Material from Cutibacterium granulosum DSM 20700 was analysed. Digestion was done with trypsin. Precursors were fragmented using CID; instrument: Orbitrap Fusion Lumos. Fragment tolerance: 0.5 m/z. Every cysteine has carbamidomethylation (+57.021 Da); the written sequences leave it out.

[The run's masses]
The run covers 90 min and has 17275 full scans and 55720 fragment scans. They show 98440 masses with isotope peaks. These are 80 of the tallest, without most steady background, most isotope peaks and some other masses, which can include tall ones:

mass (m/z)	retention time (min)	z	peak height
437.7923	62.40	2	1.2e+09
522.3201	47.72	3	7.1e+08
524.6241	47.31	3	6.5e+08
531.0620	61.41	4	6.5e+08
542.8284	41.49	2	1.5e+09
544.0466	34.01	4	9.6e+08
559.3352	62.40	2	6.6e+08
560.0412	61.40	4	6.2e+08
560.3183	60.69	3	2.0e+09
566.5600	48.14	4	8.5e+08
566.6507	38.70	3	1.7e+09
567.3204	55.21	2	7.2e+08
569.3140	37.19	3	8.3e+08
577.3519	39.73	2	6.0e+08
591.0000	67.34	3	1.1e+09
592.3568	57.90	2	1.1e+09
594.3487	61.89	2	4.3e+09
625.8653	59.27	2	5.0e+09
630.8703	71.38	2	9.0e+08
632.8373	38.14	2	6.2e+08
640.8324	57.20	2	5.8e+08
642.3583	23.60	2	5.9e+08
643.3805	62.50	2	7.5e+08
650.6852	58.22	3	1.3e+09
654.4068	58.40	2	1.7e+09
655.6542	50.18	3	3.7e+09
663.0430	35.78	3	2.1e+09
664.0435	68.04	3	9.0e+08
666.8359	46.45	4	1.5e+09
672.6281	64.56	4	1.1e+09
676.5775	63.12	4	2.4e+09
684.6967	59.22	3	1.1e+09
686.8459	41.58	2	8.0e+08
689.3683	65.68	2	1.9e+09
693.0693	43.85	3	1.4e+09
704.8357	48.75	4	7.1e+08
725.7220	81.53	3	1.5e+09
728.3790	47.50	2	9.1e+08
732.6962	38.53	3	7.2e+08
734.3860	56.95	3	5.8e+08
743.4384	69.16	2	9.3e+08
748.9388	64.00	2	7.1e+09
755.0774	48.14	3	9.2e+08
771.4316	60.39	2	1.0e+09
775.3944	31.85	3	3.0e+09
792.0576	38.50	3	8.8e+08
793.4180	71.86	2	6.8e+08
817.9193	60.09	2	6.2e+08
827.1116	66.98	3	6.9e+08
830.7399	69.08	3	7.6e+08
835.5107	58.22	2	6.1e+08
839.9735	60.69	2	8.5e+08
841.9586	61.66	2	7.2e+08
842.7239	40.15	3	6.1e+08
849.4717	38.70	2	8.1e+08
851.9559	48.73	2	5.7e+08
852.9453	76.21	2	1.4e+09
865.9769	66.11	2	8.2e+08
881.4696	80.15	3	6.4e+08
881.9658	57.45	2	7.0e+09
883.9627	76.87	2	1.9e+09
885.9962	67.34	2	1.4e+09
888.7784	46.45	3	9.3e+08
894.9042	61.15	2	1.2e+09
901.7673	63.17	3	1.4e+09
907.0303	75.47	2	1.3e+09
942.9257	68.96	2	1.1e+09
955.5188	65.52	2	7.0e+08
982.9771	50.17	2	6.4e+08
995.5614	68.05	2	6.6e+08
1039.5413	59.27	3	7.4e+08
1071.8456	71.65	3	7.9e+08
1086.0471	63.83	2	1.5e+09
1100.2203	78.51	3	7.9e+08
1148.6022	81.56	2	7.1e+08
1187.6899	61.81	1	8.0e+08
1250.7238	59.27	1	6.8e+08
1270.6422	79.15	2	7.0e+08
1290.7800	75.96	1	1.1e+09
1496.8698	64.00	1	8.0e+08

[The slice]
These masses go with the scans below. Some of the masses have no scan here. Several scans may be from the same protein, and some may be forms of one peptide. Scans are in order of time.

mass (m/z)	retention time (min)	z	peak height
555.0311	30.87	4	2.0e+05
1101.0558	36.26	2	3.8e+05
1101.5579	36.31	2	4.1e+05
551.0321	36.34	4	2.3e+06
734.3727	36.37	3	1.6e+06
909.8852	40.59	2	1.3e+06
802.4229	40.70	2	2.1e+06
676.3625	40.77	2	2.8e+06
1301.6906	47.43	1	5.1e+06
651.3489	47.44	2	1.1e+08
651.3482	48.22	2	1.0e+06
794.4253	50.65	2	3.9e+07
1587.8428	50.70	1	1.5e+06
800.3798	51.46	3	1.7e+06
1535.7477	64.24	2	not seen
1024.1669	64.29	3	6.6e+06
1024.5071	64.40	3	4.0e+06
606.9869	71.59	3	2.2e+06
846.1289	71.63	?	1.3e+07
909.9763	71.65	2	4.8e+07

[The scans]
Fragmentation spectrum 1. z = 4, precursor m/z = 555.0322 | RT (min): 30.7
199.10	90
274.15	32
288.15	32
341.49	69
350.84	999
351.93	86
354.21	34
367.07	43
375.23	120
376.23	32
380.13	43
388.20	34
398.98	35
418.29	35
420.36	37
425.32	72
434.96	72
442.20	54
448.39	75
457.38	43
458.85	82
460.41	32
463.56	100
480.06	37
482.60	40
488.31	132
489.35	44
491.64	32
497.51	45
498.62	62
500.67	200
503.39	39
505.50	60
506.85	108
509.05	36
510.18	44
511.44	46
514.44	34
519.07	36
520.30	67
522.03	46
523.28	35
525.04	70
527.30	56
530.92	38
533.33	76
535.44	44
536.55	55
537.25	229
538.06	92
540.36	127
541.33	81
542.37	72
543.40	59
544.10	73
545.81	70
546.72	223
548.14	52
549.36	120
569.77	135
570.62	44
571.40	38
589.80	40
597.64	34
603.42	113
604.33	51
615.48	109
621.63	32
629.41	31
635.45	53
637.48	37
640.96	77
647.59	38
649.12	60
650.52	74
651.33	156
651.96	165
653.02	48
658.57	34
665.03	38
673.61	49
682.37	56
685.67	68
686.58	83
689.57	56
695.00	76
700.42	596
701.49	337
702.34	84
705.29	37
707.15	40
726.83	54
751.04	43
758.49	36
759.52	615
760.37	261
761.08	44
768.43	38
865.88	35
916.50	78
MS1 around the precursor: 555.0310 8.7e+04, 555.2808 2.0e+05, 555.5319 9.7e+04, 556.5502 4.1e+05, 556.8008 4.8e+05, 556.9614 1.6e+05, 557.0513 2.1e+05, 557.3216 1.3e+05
Putative peptide: KAGTSHAPQM[Oxidation]LYSEPDLTVR (firm)
Ions assigned:
| m/z | ion |
|---|---|
| 274.15 | y2 |
| 350.84 | y6^2 |
| 375.23 | y3 |
| 376.23 | y3+i |
| 458.85 | y8^2 |
| 488.31 | y4 |
| 489.35 | y4+i |
| 506.85 | b14^3 |
| 540.36 | y9^2 |
| 569.77 | b11^2 |
| 603.42 | y5 |
| 604.33 | y5+i |
| 651.33 | b12^2 |
| 700.42 | y6 |
| 701.49 | y6+i |
| 759.52 | b14^2 |
| 916.50 | y8 |

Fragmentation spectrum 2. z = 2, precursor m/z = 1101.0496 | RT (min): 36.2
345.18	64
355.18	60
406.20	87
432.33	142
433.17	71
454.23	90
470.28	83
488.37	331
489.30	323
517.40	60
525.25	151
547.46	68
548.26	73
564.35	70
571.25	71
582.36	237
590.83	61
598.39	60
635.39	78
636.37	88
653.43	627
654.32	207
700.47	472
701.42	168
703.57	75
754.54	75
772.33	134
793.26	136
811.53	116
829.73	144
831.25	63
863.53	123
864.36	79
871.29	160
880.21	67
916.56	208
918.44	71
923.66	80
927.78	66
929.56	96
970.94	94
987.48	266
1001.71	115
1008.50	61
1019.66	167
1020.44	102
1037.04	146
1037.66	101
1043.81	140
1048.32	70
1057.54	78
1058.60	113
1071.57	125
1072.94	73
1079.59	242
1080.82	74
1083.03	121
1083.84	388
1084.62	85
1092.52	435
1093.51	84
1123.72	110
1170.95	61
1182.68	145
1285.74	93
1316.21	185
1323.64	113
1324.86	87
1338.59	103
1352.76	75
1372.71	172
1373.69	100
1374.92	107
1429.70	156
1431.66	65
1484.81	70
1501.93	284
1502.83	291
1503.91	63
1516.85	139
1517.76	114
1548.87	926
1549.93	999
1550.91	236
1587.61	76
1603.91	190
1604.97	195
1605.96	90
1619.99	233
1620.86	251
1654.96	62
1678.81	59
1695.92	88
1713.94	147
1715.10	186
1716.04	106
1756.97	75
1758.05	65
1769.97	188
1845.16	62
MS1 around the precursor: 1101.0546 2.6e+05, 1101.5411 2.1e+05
Compared with scan 1, the neutral mass is about 16.02 Da lighter. Shared peaks include that scan's y4, y6 and y8.
Putative peptide: KAGTSHAPQMLYSEPDLTVR (good)
Ions assigned:
| m/z | ion |
|---|---|
| 470.28 | y4-H2O |
| 488.37 | y4 |
| 564.35 | b6-H2O |
| 582.36 | b6 |
| 635.39 | b7-H2O |
| 636.37 | b7-NH3 |
| 653.43 | b7 |
| 654.32 | b7+i |
| 700.47 | y6 |
| 701.42 | y6+i |
| 811.53 | y7-H2O |
| 916.56 | y8 |
| 1001.71 | y18^2 |
| 1037.04 | y19^2 |
| 1079.59 | y9 |
| 1092.52 | p-H2O^2 |
| 1285.74 | b12 |
| 1323.64 | y11 |
| 1372.71 | b13 |
| 1373.69 | b13+i |
| 1484.81 | b14-NH3 |
| 1501.93 | b14 |
| 1502.83 | b14+i |
| 1548.87 | y13 |
| 1549.93 | y13+i |
| 1619.99 | y14 |
| 1620.86 | y14+i |
| 1695.92 | b16-H2O |
| 1713.94 | b16 |
| 1715.10 | b16+i |
| 1756.97 | y15 |
| 1758.05 | y15+i |

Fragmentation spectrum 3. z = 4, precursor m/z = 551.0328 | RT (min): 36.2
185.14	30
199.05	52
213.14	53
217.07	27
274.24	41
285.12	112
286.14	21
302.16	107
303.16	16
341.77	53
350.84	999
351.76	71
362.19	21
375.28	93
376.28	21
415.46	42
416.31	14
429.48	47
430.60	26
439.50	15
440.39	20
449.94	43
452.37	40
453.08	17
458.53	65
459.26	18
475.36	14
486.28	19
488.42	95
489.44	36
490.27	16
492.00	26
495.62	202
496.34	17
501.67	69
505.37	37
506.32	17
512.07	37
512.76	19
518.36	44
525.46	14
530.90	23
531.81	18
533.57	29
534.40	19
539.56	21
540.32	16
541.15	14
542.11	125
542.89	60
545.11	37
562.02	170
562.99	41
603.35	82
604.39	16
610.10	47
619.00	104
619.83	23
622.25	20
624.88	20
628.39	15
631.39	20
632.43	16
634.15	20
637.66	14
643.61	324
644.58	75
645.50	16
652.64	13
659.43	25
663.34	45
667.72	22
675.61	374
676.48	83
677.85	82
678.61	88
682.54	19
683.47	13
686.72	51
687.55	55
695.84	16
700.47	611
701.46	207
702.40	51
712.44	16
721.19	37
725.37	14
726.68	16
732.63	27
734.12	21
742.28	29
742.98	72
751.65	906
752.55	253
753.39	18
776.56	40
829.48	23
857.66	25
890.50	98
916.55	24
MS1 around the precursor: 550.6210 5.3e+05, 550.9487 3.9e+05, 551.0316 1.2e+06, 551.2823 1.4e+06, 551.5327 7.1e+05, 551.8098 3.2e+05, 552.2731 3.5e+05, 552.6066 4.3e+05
Same neutral mass as scan 2, in a different charge state and at about the same time. The peaks in common include that scan's y4, y6 and y8.
Putative peptide: KAGTSHAPQMLYSEPDLTVR (firm)
Ions assigned:
| m/z | ion |
|---|---|
| 274.24 | y2 |
| 302.16 | y5^2 |
| 350.84 | y6^2 |
| 375.28 | y3 |
| 376.28 | y3+i |
| 488.42 | y4 |
| 489.44 | y4+i |
| 562.02 | b11^2 |
| 603.35 | y5 |
| 604.39 | y5+i |
| 643.61 | b12^2 or b18^3 |
| 677.85 | b13-H2O^2 |
| 700.47 | y6 |
| 701.46 | y6+i |
| 751.65 | b14^2 |
| 829.48 | y7 |
| 916.55 | y8 |

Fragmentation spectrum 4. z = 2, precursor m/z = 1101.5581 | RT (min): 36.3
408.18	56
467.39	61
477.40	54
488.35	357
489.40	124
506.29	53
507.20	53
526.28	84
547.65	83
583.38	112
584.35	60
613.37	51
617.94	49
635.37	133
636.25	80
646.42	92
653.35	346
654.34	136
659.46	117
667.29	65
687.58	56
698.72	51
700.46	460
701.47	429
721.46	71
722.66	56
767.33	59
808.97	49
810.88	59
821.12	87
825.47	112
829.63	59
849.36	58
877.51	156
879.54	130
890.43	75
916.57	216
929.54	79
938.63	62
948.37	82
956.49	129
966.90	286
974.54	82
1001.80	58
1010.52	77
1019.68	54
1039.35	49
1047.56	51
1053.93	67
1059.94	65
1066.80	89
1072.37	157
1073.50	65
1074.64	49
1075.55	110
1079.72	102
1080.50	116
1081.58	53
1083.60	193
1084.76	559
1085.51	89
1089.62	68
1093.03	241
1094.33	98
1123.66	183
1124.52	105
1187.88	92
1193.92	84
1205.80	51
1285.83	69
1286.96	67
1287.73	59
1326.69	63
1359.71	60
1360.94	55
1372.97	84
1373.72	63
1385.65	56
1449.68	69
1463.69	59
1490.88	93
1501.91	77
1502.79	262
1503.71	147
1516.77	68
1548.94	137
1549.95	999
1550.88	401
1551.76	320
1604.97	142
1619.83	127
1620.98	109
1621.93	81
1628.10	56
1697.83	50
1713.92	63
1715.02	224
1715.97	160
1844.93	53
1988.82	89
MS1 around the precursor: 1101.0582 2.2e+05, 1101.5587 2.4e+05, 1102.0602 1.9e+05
Relative to scan 3, this peptide measures about 1.00 Da heavier. The peaks in common include scan 3's y4, y6, y7 and y8.
Putative peptide: KAGTSHAPQ[Deamidated]MLYSEPDLTVR (good)
Ions assigned:
| m/z | ion |
|---|---|
| 488.35 | y4 |
| 489.40 | y4+i |
| 635.37 | b7-H2O |
| 653.35 | b7 |
| 654.34 | b7+i |
| 700.46 | y6 |
| 829.63 | y7 |
| 879.54 | b9 |
| 916.57 | y8 |
| 1010.52 | b10 |
| 1079.72 | y9 |
| 1123.66 | b11 |
| 1124.52 | b11+i |
| 1373.72 | b13 |
| 1502.79 | b14 |
| 1503.71 | b14+i |
| 1549.95 | y13 |
| 1550.88 | y13+i |
| 1697.83 | b16-NH3 |
| 1844.93 | y16 |

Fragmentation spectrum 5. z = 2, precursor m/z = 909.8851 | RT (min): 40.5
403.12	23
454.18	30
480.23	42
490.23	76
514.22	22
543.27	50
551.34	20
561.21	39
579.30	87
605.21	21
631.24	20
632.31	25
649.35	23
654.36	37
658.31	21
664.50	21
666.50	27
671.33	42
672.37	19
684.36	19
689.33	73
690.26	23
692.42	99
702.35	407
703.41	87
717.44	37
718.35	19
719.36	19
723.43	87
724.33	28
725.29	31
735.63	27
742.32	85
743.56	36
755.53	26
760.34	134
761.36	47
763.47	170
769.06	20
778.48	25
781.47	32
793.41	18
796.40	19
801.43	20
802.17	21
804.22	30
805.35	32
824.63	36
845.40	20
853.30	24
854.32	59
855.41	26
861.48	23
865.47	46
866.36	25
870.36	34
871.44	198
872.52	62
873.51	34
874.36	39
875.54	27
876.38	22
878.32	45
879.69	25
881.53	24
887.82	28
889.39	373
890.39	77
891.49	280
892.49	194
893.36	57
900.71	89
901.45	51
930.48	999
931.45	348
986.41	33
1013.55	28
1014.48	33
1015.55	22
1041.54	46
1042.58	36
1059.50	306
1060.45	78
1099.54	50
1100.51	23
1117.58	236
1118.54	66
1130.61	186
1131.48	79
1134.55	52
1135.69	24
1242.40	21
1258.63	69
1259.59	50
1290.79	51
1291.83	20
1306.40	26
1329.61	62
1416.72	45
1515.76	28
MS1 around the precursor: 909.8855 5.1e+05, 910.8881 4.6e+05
Putative peptide: SGEESAQAEPMPDWER (firm)
Ions assigned:
| m/z | ion |
|---|---|
| 403.12 | b4 |
| 543.27 | b6-H2O |
| 561.21 | b6 |
| 671.33 | b7-H2O |
| 684.36 | y5-H2O |
| 689.33 | b7 |
| 690.26 | b7+i |
| 702.35 | y5 |
| 703.41 | y5+i |
| 742.32 | b8-H2O |
| 760.34 | b8 |
| 761.36 | b8+i |
| 871.44 | b9-H2O |
| 889.39 | b9 |
| 890.39 | b9+i |
| 900.71 | p-H2O^2 |
| 930.48 | y7 |
| 931.45 | y7+i |
| 986.41 | b10 |
| 1041.54 | y8-H2O |
| 1042.58 | y8-H2O+i |
| 1059.50 | y8 |
| 1060.45 | y8+i |
| 1099.54 | b11-H2O |
| 1117.58 | b11 |
| 1118.54 | b11+i |
| 1130.61 | y9 |
| 1131.48 | y9+i |
| 1258.63 | y10 |
| 1259.59 | y10+i |
| 1416.72 | y12 |
| 1515.76 | b14 |

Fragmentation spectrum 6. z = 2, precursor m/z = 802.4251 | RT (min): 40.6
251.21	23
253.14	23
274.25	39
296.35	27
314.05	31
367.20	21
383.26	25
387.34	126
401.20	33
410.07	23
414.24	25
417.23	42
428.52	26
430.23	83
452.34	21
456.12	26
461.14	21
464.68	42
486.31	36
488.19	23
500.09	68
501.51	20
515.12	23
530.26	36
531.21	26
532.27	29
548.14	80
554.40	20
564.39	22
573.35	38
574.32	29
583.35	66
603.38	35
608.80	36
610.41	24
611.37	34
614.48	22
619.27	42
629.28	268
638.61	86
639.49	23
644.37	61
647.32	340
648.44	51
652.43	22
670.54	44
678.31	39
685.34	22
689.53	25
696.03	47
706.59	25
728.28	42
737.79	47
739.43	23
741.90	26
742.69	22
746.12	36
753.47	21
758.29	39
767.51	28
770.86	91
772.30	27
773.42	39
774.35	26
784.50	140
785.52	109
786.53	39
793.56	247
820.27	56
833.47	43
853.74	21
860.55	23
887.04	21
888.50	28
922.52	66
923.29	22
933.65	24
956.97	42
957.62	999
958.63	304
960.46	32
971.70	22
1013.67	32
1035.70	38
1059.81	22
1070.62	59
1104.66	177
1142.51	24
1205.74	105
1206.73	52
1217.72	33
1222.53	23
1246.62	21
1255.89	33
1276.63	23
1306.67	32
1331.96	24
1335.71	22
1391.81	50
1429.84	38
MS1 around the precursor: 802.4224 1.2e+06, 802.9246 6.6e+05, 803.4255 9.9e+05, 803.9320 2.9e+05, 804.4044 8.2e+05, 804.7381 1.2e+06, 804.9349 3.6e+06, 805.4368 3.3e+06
Putative peptide: IVDATM[Oxidation]PSEASVIVR (firm)
Ions assigned:
| m/z | ion |
|---|---|
| 274.25 | y2 |
| 387.34 | y3 |
| 486.31 | y4 |
| 573.35 | y5 |
| 629.28 | b6-H2O |
| 644.37 | y6 |
| 647.32 | b6 |
| 648.44 | b6+i |
| 773.42 | y7 |
| 793.56 | p-H2O^2 |
| 860.55 | y8 |
| 957.62 | y9 |
| 958.63 | y9+i |
| 960.46 | b9 |
| 1104.66 | y10 |
| 1205.74 | y11 |
| 1206.73 | y11+i |
| 1217.72 | b12 |
| 1276.63 | y12 |
| 1391.81 | y13 |
| 1429.84 | b14 |

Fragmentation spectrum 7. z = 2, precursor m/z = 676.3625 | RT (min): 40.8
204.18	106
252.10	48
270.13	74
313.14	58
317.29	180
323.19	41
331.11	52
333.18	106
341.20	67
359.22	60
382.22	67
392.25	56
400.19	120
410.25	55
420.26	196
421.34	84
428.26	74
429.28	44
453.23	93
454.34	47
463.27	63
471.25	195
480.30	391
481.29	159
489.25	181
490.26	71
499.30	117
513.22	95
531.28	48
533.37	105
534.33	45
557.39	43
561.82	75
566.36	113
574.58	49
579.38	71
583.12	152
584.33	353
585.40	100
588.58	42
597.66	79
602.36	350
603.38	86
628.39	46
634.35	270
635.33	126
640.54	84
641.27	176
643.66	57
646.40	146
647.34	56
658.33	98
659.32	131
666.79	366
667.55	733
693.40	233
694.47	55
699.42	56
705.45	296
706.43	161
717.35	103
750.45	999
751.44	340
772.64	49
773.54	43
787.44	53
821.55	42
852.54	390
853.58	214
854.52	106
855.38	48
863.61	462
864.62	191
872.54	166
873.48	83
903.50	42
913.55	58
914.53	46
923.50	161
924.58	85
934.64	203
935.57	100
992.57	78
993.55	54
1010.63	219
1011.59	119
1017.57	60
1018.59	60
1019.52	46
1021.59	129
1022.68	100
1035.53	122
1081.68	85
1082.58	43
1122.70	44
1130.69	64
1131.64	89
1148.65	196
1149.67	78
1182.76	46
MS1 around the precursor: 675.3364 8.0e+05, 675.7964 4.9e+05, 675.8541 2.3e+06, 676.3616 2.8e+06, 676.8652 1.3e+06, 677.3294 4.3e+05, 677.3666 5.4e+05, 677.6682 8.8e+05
Putative peptide: ASATSAIGNVYLGK (firm)
Ions assigned:
| m/z | ion |
|---|---|
| 204.18 | y2 |
| 313.14 | b4-H2O |
| 317.29 | y3 |
| 331.11 | b4 |
| 400.19 | b5-H2O |
| 463.27 | y4-NH3 |
| 471.25 | b6-H2O |
| 480.30 | y4 |
| 481.29 | y4+i |
| 489.25 | b6 |
| 490.26 | b6+i |
| 561.82 | y11^2 |
| 579.38 | y5 |
| 584.33 | b7-H2O |
| 585.40 | b7-H2O+i |
| 602.36 | b7 |
| 603.38 | b7+i |
| 659.32 | b8 |
| 667.55 | p-H2O^2 |
| 693.40 | y6 |
| 694.47 | y6+i |
| 750.45 | y7 |
| 751.44 | y7+i |
| 863.61 | y8 |
| 864.62 | y8+i |
| 872.54 | b10 |
| 873.48 | b10+i |
| 934.64 | y9 |
| 935.57 | y9+i |
| 1017.57 | b11-H2O |
| 1021.59 | y10 |
| 1022.68 | y10+i |
| 1035.53 | b11 |
| 1122.70 | y11 |
| 1130.69 | b12-H2O |
| 1131.64 | b12-NH3 |
| 1148.65 | b12 |
| 1149.67 | b12+i |

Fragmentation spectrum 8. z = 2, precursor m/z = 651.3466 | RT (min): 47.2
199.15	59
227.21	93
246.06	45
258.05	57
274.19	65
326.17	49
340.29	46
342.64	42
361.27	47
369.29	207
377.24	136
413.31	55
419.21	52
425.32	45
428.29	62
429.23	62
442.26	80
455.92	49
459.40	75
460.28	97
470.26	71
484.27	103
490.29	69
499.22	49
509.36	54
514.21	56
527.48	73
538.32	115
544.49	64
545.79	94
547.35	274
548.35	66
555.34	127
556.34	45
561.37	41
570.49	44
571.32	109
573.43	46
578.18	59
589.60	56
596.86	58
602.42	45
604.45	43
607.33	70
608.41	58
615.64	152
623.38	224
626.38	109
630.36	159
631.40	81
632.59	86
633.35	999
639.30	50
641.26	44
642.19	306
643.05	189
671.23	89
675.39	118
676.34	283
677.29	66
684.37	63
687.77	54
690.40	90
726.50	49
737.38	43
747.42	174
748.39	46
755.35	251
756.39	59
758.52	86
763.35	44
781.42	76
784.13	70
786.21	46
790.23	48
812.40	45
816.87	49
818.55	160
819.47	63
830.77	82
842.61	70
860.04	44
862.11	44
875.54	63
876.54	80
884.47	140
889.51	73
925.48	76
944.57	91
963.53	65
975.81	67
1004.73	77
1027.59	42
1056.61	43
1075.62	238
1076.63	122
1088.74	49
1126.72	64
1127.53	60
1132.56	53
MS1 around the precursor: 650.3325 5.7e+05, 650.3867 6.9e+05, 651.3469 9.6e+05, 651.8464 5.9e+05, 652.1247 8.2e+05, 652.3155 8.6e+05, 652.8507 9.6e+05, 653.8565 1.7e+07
Putative peptide: IIADAAAEGLMAR (firm)
Ions assigned:
| m/z | ion |
|---|---|
| 199.15 | a2 |
| 227.21 | b2 |
| 377.24 | y3 |
| 413.31 | b4 |
| 484.27 | b5 |
| 490.29 | y4 |
| 538.32 | y11^2 or b6-NH3 |
| 547.35 | y5 |
| 548.35 | y5+i |
| 555.34 | b6 |
| 556.34 | b6+i |
| 626.38 | b7 |
| 642.19 | p-H2O^2 |
| 676.34 | y6 |
| 677.29 | y6+i |
| 737.38 | b8-H2O |
| 747.42 | y7 |
| 748.39 | y7+i |
| 755.35 | b8 |
| 756.39 | b8+i |
| 812.40 | b9 |
| 818.55 | y8 |
| 819.47 | y8+i |
| 889.51 | y9 |
| 925.48 | b10 |
| 1056.61 | b11 |
| 1075.62 | y11 |
| 1076.63 | y11+i |

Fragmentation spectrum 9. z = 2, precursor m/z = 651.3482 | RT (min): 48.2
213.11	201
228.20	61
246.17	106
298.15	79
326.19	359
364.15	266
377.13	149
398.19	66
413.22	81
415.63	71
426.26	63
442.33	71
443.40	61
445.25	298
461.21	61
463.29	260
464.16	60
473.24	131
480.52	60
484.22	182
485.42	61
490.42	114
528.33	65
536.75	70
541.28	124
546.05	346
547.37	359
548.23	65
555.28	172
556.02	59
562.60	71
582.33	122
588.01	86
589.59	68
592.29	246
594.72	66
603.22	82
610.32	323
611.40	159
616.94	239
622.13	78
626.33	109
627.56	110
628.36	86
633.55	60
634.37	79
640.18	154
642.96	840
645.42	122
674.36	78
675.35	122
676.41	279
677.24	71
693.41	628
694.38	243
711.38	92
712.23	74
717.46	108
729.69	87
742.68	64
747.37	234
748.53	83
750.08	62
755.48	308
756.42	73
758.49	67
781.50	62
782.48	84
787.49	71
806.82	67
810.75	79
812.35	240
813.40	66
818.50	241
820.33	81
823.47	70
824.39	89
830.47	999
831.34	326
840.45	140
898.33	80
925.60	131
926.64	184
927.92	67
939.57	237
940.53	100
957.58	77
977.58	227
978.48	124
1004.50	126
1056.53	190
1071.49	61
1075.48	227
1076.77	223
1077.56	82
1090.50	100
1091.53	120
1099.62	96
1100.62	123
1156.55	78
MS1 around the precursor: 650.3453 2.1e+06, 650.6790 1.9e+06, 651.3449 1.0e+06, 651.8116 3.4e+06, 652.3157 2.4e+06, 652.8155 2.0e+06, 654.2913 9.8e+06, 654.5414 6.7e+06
Same precursor as scan 8. Shared peaks include that scan's b11, y3, y4, y5, y6, y7, y8 and y11.
Putative peptide: IIADAAAEGLMAR (firm)
Ions assigned:
| m/z | ion |
|---|---|
| 228.20 | y2-H2O |
| 246.17 | y2 |
| 298.15 | b3 |
| 377.13 | y3 |
| 413.22 | b4 |
| 445.25 | y9^2 |
| 473.24 | y4-NH3 |
| 484.22 | b5 |
| 485.42 | b5+i |
| 490.42 | y4 |
| 547.37 | y5 |
| 548.23 | y5+i |
| 555.28 | b6 |
| 626.33 | b7 |
| 676.41 | y6 |
| 677.24 | y6+i |
| 747.37 | y7 |
| 748.53 | y7+i |
| 755.48 | b8 |
| 756.42 | b8+i |
| 812.35 | b9 |
| 813.40 | b9+i |
| 818.50 | y8 |
| 925.60 | b10 |
| 1004.50 | y10 |
| 1056.53 | b11 |
| 1075.48 | y11 |
| 1099.62 | a12 |

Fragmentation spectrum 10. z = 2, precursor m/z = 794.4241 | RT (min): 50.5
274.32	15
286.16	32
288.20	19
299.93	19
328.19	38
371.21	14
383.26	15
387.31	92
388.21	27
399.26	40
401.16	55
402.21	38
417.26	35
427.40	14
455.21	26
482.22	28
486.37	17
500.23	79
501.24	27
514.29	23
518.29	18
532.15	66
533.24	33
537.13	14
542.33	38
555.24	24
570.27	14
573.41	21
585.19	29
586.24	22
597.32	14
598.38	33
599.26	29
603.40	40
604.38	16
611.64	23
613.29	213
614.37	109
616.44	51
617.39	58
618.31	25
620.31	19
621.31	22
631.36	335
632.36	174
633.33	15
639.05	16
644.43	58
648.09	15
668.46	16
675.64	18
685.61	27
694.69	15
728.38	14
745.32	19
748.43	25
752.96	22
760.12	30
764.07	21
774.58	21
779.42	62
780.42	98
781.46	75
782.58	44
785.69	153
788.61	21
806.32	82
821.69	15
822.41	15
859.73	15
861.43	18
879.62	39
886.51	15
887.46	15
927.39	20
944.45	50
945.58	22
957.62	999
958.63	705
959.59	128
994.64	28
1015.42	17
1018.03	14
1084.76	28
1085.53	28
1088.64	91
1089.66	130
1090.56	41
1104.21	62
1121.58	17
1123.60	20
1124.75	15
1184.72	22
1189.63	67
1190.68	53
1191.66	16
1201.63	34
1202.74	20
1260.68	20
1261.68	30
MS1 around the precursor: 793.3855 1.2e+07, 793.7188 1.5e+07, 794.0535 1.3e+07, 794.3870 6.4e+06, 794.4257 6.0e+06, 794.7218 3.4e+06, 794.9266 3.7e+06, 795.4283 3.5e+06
Against scan 6, the neutral mass is about 16.00 Da lighter. Shared peaks include that scan's y3, y5, y6 and y9. Shifted by that mass: scan 6's b6 to 631.36, b9 to 944.45, b12 to 1201.63, y10 to 1088.64, y11 to 1189.63.
Putative peptide: IVDATMPSEASVIVR (firm)
Ions assigned:
| m/z | ion |
|---|---|
| 328.19 | b3 |
| 387.31 | y3 |
| 388.21 | y3+i |
| 399.26 | b4 |
| 482.22 | b5-H2O |
| 500.23 | b5 |
| 501.24 | b5+i |
| 573.41 | y5 |
| 603.40 | a6 |
| 613.29 | b6-H2O |
| 614.37 | b6-H2O+i |
| 631.36 | b6 |
| 632.36 | b6+i |
| 644.43 | y6 |
| 785.69 | p-H2O^2 |
| 944.45 | b9 |
| 945.58 | b9+i |
| 957.62 | y9 |
| 958.63 | y9+i |
| 1088.64 | y10 |
| 1189.63 | y11 |
| 1190.68 | y11+i |
| 1201.63 | b12 |
| 1202.74 | b12+i |
| 1260.68 | y12 |

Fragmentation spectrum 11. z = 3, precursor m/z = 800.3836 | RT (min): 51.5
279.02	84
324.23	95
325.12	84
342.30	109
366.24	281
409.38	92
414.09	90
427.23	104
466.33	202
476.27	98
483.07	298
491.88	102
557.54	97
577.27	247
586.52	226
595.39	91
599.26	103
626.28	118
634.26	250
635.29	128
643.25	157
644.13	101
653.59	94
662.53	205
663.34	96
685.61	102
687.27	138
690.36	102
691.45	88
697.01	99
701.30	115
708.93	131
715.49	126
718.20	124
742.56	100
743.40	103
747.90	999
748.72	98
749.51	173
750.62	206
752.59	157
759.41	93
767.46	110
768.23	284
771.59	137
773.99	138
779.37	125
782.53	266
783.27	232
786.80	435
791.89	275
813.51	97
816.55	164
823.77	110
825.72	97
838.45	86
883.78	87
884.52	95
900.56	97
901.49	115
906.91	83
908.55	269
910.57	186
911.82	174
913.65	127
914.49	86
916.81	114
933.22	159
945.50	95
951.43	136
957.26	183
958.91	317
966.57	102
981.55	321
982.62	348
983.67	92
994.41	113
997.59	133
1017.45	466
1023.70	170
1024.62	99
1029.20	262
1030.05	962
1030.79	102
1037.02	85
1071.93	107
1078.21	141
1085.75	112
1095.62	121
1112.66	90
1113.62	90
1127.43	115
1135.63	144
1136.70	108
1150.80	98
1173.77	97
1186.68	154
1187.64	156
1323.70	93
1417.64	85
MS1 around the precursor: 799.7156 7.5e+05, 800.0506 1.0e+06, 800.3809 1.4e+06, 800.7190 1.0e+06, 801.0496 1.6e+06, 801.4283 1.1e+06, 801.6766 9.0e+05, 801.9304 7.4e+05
Putative peptide: no reliable match

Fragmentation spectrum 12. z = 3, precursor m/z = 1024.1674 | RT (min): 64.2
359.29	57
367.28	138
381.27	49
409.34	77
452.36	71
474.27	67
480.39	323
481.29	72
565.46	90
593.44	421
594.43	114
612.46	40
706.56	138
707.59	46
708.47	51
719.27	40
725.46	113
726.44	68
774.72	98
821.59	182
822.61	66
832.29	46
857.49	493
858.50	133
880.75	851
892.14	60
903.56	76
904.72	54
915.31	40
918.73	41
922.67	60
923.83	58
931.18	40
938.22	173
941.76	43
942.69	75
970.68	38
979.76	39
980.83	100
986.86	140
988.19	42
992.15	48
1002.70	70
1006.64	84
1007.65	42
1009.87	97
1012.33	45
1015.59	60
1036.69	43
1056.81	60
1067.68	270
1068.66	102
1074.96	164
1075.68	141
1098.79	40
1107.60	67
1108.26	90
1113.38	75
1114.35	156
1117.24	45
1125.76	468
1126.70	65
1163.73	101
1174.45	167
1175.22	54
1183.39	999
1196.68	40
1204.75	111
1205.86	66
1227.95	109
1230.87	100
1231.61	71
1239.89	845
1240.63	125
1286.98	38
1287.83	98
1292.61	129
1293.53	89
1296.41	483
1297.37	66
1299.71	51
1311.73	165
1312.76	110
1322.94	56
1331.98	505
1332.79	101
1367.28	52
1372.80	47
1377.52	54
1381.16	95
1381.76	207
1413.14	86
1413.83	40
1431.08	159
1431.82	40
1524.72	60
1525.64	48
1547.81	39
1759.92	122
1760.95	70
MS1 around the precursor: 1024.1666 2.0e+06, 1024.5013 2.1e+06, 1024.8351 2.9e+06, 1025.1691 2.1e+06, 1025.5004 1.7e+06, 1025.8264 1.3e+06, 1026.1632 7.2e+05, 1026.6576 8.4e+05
Putative peptide: IPVVAILDTNCDPDEVDHPIPGNDDAIR (firm)
Ions assigned:
| m/z | ion |
|---|---|
| 359.29 | y3 |
| 409.34 | b4 |
| 452.36 | a5 |
| 474.27 | y4 |
| 480.39 | b5 |
| 481.29 | b5+i |
| 565.46 | a6 |
| 593.44 | b6 |
| 594.43 | b6+i |
| 706.56 | b7 |
| 707.59 | b7+i |
| 774.72 | y14^2 |
| 821.59 | b8 |
| 822.61 | b8+i |
| 857.49 | y8 |
| 858.50 | y8+i |
| 880.75 | y16^2 |
| 922.67 | b9 |
| 938.22 | y17^2 |
| 970.68 | y9 |
| 986.86 | y27^3 |
| 1002.70 | b18^2 |
| 1036.69 | b10 |
| 1067.68 | y10 |
| 1068.66 | y10+i |
| 1074.96 | y19^2 |
| 1107.60 | b20^2 |
| 1125.76 | y20^2 |
| 1183.39 | y21^2 |
| 1196.68 | b11 |
| 1204.75 | y11 |
| 1205.86 | y11+i |
| 1239.89 | y22^2 |
| 1296.41 | y23^2 |
| 1311.73 | b12 |
| 1312.76 | b12+i |
| 1331.98 | y24^2 |
| 1381.16 | y25^2 |
| 1431.08 | y26^2 |
| 1547.81 | y14 |
| 1759.92 | y16 |
| 1760.95 | y16+i |

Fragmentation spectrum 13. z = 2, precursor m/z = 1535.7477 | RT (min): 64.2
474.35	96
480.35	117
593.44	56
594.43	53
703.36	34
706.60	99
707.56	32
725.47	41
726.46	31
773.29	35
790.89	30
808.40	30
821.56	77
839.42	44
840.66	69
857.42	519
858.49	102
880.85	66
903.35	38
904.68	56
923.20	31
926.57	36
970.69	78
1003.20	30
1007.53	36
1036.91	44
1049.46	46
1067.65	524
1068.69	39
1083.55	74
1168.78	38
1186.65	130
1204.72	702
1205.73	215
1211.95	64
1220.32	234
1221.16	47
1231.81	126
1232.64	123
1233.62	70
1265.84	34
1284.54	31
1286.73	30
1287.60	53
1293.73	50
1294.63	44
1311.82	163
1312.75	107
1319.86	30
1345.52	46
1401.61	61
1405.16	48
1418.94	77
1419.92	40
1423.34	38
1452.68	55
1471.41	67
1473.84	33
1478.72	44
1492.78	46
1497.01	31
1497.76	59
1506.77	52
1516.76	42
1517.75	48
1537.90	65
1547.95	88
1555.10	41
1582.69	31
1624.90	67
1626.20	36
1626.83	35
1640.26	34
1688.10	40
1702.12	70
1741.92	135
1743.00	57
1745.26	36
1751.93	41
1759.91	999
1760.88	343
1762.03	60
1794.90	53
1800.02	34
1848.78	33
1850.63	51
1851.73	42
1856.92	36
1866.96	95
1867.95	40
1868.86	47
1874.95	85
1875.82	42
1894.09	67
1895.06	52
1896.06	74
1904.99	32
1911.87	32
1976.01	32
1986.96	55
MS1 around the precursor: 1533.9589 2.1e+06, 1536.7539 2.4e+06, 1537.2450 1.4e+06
Same neutral mass as scan 12, at another charge and at about the same time. Recurring here: scan 12's b12, y4, y8, y9, y10, y11, y14 and y16.
Putative peptide: IPVVAILDTNCDPDEVDHPIPGNDDAIR (firm)
Ions assigned:
| m/z | ion |
|---|---|
| 474.35 | y4 |
| 480.35 | b5 |
| 593.44 | b6 |
| 703.36 | y6 |
| 706.60 | b7 |
| 707.56 | b7+i |
| 821.56 | b8 |
| 839.42 | y8-H2O |
| 857.42 | y8 |
| 858.49 | y8+i |
| 904.68 | b9-H2O |
| 970.69 | y9 |
| 1067.65 | y10 |
| 1068.69 | y10+i |
| 1168.78 | a11 |
| 1186.65 | y11-H2O |
| 1204.72 | y11 |
| 1205.73 | y11+i |
| 1293.73 | b12-H2O |
| 1311.82 | b12 |
| 1312.75 | b12+i |
| 1319.86 | y12 |
| 1418.94 | y13 |
| 1419.92 | y13+i |
| 1506.77 | b14-NH3 |
| 1547.95 | y14 |
| 1624.90 | a15 |
| 1741.92 | y16-H2O |
| 1743.00 | y16-H2O+i |
| 1751.93 | b16 |
| 1759.91 | y16 |
| 1760.88 | y16+i |
| 1856.92 | y17-H2O |
| 1866.96 | b17 |
| 1867.95 | b17+i |
| 1874.95 | y17 |
| 1875.82 | y17+i |
| 1976.01 | a18 |
| 1986.96 | b18-NH3 |

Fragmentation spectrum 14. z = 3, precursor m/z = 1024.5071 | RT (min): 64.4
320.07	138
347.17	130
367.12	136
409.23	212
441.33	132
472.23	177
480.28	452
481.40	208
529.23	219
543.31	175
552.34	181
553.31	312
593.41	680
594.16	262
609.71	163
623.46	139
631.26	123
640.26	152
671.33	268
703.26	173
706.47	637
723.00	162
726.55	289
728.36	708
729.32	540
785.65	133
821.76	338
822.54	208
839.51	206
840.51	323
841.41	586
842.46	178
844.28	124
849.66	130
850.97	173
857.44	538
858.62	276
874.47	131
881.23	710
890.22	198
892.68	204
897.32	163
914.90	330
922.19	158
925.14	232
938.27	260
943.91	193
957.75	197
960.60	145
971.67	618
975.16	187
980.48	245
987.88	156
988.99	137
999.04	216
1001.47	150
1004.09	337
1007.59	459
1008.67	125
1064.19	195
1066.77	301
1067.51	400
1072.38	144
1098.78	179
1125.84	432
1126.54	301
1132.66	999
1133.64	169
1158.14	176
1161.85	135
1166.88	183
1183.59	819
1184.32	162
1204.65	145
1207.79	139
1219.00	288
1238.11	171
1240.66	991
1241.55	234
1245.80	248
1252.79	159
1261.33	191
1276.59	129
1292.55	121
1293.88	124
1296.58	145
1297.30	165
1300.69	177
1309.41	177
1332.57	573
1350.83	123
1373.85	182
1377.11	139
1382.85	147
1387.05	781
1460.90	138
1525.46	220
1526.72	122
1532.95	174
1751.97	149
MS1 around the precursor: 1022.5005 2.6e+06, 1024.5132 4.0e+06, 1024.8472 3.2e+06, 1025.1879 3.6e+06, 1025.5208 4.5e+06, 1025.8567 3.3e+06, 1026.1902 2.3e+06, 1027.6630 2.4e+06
Compared with scan 13, this peptide measures about 1.02 Da heavier. Shared peaks include that scan's b5, b6, b7, y6, y8, y10 and y11.
Putative peptide: IPVVAILDTN[Deamidated]CDPDEVDHPIPGNDDAIR (tentative); else IPVVAILDTNCDPDEVDHPIPGNDDAIR with an M+1 precursor (speculative)
Either deamidation, or the instrument picked a heavier isotope.
Ions assigned under the best match:
| m/z | ion |
|---|---|
| 409.23 | b4 |
| 480.28 | b5 |
| 593.41 | b6 |
| 703.26 | y6 |
| 706.47 | b7 |
| 857.44 | y8 |
| 858.62 | y8+i |
| 938.27 | y17^2 |
| 1067.51 | y10 |
| 1125.84 | y20^2 |
| 1183.59 | y21^2 |
| 1204.65 | y11 |
| 1296.58 | y23^2 |
| 1332.57 | y24^2 |

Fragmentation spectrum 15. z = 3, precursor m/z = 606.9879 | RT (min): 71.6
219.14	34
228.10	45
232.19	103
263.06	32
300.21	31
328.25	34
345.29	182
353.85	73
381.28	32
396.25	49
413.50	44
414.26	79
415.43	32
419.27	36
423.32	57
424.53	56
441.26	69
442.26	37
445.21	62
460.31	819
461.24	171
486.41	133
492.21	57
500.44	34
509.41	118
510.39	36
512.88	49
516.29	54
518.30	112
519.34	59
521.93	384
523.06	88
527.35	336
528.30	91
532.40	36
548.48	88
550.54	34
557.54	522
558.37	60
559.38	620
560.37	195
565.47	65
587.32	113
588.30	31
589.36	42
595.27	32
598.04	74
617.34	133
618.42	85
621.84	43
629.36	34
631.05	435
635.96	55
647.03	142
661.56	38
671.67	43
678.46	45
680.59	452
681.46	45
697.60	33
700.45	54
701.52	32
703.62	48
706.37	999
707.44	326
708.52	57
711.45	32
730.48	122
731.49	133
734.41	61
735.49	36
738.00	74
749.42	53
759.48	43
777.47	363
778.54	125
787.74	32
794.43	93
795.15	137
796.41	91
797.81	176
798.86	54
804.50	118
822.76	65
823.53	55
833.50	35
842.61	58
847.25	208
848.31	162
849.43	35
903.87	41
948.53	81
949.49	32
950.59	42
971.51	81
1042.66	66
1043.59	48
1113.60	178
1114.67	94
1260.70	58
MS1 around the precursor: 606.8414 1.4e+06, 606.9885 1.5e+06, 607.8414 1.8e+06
Putative peptide: VQSVLPSMEAAFVDIGR (firm)
Ions assigned:
| m/z | ion |
|---|---|
| 228.10 | b2 |
| 232.19 | y2 |
| 328.25 | y3-NH3 |
| 345.29 | y3 |
| 396.25 | b4-H2O |
| 414.26 | b4 |
| 460.31 | y4 |
| 461.24 | y4+i |
| 486.41 | b9^2 |
| 509.41 | b5-H2O |
| 521.93 | b10^2 |
| 527.35 | b5 |
| 528.30 | b5+i |
| 548.48 | b11-H2O^2 |
| 557.54 | b11^2 |
| 559.38 | y5 |
| 560.37 | y5+i |
| 631.05 | b12^2 |
| 647.03 | y12^2 |
| 680.59 | b13^2 |
| 706.37 | y6 |
| 707.44 | y6+i |
| 711.45 | b7 |
| 738.00 | b14^2 |
| 759.48 | y7-H2O |
| 777.47 | y7 |
| 778.54 | y7+i |
| 794.43 | b15^2 |
| 796.41 | y15^2 |
| 842.61 | b8 |
| 971.51 | b9 |
| 1042.66 | b10 |
| 1043.59 | b10+i |
| 1113.60 | b11 |
| 1114.67 | b11+i |
| 1260.70 | b12 |

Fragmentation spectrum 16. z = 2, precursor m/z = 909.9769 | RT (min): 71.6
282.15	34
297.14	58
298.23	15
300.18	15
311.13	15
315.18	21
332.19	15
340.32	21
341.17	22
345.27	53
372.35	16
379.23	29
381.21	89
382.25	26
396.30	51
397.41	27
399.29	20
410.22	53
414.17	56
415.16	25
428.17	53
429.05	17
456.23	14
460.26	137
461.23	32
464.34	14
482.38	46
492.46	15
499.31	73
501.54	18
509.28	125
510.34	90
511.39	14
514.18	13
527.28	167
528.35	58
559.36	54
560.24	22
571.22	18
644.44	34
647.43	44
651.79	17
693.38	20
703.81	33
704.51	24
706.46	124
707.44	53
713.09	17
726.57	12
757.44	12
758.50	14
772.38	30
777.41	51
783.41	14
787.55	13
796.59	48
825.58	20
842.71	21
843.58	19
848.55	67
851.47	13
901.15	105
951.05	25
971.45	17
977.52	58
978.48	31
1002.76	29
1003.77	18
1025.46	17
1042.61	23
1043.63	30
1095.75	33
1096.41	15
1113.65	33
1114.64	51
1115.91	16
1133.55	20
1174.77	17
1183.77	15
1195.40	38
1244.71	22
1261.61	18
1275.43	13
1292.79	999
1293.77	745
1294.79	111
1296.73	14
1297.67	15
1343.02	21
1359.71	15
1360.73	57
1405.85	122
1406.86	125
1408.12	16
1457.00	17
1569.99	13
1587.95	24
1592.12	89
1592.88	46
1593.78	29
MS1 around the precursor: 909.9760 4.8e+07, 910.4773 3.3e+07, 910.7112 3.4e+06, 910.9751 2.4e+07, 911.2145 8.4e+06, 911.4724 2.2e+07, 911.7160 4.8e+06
Same neutral mass as scan 15, in a different charge state and at about the same time. Recurring here: that scan's b10, b11, y3, y4, y5, y6, y7 and y15^2.
Putative peptide: VQSVLPSMEAAFVDIGR (firm)
Ions assigned:
| m/z | ion |
|---|---|
| 297.14 | b3-H2O |
| 315.18 | b3 |
| 345.27 | y3 |
| 396.30 | b4-H2O |
| 414.17 | b4 |
| 460.26 | y4 |
| 461.23 | y4+i |
| 499.31 | a5 |
| 509.28 | b5-H2O |
| 527.28 | b5 |
| 528.35 | b5+i |
| 559.36 | y5 |
| 560.24 | y5+i |
| 706.46 | y6 |
| 707.44 | y6+i |
| 777.41 | y7 |
| 796.59 | y15^2 |
| 848.55 | y8 |
| 901.15 | p-H2O^2 |
| 977.52 | y9 |
| 978.48 | y9+i |
| 1042.61 | b10 |
| 1113.65 | b11 |
| 1292.79 | y12 |
| 1293.77 | y12+i |
| 1359.71 | b13 |
| 1405.85 | y13 |
| 1406.86 | y13+i |
| 1587.95 | b15 |

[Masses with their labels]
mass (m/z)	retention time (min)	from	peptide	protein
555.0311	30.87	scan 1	KAGTSHAPQM[Oxidation]LYSEPDLTVR	Ribonuclease E (U1F9C3)
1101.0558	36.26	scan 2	KAGTSHAPQMLYSEPDLTVR	Ribonuclease E (U1F9C3)
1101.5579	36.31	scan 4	KAGTSHAPQ[Deamidated]MLYSEPDLTVR	Ribonuclease E (U1F9C3)
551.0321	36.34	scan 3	KAGTSHAPQMLYSEPDLTVR	Ribonuclease E (U1F9C3)
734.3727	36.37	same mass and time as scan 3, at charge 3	KAGTSHAPQMLYSEPDLTVR	Ribonuclease E (U1F9C3)
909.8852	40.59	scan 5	SGEESAQAEPMPDWER	rpsB
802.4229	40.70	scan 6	IVDATM[Oxidation]PSEASVIVR	Ribonuclease E (U1F9C3)
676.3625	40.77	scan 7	ASATSAIGNVYLGK	Ribonuclease E (U1F9C3)
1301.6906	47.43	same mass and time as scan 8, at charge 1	IIADAAAEGLMAR	rpsB
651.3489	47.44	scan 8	IIADAAAEGLMAR	rpsB
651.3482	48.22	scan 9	IIADAAAEGLMAR	rpsB
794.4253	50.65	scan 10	IVDATMPSEASVIVR	Ribonuclease E (U1F9C3)
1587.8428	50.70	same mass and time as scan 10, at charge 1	IVDATMPSEASVIVR	Ribonuclease E (U1F9C3)
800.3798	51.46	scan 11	not assigned	-
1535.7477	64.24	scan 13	IPVVAILDTNCDPDEVDHPIPGNDDAIR	rpsB
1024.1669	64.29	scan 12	IPVVAILDTNCDPDEVDHPIPGNDDAIR	rpsB
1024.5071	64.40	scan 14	IPVVAILDTN[Deamidated]CDPDEVDHPIPGNDDAIR (uncertain)	rpsB
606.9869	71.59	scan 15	VQSVLPSMEAAFVDIGR	Ribonuclease E (U1F9C3)
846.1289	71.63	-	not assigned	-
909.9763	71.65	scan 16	VQSVLPSMEAAFVDIGR	Ribonuclease E (U1F9C3)

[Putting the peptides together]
- Scans 1, 2, 3, 4, 6, 7, 10, 15 and 16: 4 peptides of Ribonuclease E (H641_06780, U1F9C3). These scans cover residues 624-654, 742-756 and 784-803 of its 1048 residues.
- Scans 5, 8, 9, 12, 13 and 14: 3 peptides of Small ribosomal subunit protein uS2 (rpsB, U1FGR2). These scans cover residues 182-209, 217-229 and 234-249 of its 308 residues.